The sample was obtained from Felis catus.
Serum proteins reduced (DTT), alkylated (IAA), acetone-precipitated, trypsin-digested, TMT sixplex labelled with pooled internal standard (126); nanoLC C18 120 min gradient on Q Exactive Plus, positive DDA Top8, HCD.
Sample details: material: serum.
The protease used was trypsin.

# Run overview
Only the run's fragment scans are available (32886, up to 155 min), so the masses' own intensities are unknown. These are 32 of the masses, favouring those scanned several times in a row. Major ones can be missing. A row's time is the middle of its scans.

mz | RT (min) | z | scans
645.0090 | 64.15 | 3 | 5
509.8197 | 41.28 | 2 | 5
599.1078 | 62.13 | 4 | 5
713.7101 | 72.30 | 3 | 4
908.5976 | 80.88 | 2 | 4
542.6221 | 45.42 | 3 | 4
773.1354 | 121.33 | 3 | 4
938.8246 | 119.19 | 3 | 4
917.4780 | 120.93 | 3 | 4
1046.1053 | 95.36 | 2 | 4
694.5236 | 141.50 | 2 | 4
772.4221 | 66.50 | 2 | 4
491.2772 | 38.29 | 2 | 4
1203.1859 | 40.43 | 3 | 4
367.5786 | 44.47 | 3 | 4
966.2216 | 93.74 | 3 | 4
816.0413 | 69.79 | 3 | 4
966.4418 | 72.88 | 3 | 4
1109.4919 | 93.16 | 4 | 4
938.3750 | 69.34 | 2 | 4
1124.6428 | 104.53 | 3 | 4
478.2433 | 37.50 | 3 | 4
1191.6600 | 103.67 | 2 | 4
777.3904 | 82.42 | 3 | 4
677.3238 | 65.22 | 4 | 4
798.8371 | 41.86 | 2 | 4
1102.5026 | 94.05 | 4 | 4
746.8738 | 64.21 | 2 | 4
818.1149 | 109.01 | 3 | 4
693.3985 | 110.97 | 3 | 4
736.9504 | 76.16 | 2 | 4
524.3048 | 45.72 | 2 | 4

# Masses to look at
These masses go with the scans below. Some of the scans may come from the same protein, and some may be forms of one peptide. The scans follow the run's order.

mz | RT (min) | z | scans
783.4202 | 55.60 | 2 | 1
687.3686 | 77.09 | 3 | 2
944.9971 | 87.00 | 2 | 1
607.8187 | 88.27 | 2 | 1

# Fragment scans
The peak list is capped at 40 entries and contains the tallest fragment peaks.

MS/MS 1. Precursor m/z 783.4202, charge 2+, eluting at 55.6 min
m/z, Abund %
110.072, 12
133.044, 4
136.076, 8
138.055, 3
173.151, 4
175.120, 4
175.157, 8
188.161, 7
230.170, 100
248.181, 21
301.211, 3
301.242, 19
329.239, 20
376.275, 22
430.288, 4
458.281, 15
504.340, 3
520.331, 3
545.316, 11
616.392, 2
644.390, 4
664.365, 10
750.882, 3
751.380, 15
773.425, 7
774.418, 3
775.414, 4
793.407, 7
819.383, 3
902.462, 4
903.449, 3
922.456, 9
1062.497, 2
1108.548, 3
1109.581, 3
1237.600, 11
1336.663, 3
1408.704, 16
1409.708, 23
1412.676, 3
Likeliest peptide: [TMT6plex]-VESVEEC[Carbamidomethyl]QK[TMT6plex] (very high, 99%)
Source protein: Kallikrein B1 (KLKB1, A0ABI7X684)
Fragment assignments:
mz,ion
133.044,imm(C(cam))
230.170,cleaved tag
301.242,a1
329.239,b1
376.275,y1
430.288,a2
458.281,b2
504.340,y2
545.316,b3
644.390,b4
664.365,y3
773.425,b5
774.418,parent-H2O 2+
793.407,y4
902.462,b6
922.456,y5
1062.497,b7
1108.548,y7
1237.600,y8

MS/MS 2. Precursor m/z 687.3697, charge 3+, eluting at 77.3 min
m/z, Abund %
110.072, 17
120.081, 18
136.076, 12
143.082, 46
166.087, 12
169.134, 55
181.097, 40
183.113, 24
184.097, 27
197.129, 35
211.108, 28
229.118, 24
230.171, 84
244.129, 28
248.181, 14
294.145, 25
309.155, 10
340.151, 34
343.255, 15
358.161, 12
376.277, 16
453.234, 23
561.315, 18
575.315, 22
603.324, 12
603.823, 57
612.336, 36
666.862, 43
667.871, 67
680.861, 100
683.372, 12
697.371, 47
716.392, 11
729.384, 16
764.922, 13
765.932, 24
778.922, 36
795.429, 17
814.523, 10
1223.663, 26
Likeliest peptide: [TMT6plex]-LC[Carbamidomethyl]K[TMT6plex]SGDGSAC[Carbamidomethyl]STK[TMT6plex] as its M+2 isotope (low, 50%); other (low, 50%)
Source protein: Kallikrein B1 (KLKB1, A0ABI7X684), if the peptide is right
Fragment assignments:
mz,ion
230.171,cleaved tag
343.255,b1
376.277,y1
667.871,b9 2+
795.429,y5

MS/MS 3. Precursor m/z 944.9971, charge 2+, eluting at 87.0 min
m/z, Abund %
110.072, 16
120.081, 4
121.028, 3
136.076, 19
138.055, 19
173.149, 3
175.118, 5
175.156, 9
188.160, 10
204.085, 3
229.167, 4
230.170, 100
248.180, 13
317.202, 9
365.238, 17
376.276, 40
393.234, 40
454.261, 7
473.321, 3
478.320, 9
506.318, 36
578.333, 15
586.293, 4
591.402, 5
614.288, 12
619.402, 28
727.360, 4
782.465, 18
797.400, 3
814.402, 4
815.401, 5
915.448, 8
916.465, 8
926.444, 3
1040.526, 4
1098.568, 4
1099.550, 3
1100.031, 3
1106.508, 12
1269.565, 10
Likeliest peptide: [TMT6plex]-YLLYYYSDSDK[TMT6plex] as its M+1 isotope (very high, 99%)
Source protein: a variant or close relative of Ig lambda variable (A0A291NHB4)
Fragment assignments:
mz,ion
136.076,imm(Y)
230.170,cleaved tag
365.238,a1
376.276,y1
393.234,b1
478.320,a2
506.318,b2
578.333,y3
591.402,a3
619.402,b3
782.465,b4

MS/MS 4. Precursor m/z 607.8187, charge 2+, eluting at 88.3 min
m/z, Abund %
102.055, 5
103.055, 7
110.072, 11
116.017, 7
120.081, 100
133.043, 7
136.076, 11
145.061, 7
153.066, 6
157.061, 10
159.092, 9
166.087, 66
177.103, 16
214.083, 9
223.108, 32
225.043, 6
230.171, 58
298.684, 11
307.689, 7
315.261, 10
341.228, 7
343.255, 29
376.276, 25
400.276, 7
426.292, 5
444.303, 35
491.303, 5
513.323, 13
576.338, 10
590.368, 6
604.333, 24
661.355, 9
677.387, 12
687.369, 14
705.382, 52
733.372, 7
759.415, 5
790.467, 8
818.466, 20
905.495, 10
Likeliest peptide: [TMT6plex]-LTC[Carbamidomethyl]TLSSGF (very high, 99%)
Source protein: a variant or close relative of Ig lambda variable (A0A291NHB4)
Fragment assignments:
mz,ion
120.081,imm(F)
133.043,imm(C(cam))
145.061,internal-SG
166.087,y1
223.108,y2
230.171,cleaved tag
315.261,a1
343.255,b1
426.292,b2-H2O
444.303,b2
576.338,a3
604.333,b3
677.387,a4
687.369,b4-H2O
705.382,b4
790.467,a5
818.466,b5
905.495,b6

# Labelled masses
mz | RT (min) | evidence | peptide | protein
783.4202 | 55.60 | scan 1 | [TMT6plex]-VESVEEC[Carbamidomethyl]QK[TMT6plex] | KLKB1
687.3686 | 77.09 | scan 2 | [TMT6plex]-LC[Carbamidomethyl]K[TMT6plex]SGDGSAC[Carbamidomethyl]STK[TMT6plex] as its M+2 isotope (uncertain) | KLKB1, if the peptide is right
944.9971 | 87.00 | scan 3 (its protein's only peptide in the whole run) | [TMT6plex]-YLLYYYSDSDK[TMT6plex] as its M+1 isotope | a variant or close relative of Ig lambda variable (A0A291NHB4) (rests on one peptide)
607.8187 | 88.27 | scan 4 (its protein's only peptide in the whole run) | [TMT6plex]-LTC[Carbamidomethyl]TLSSGF | a variant or close relative of Ig lambda variable (A0A291NHB4) (rests on one peptide)

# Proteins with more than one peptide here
- Scans 3 and 4: 2 peptides of Ig lambda variable (A0A291NHB4) or of its close relatives.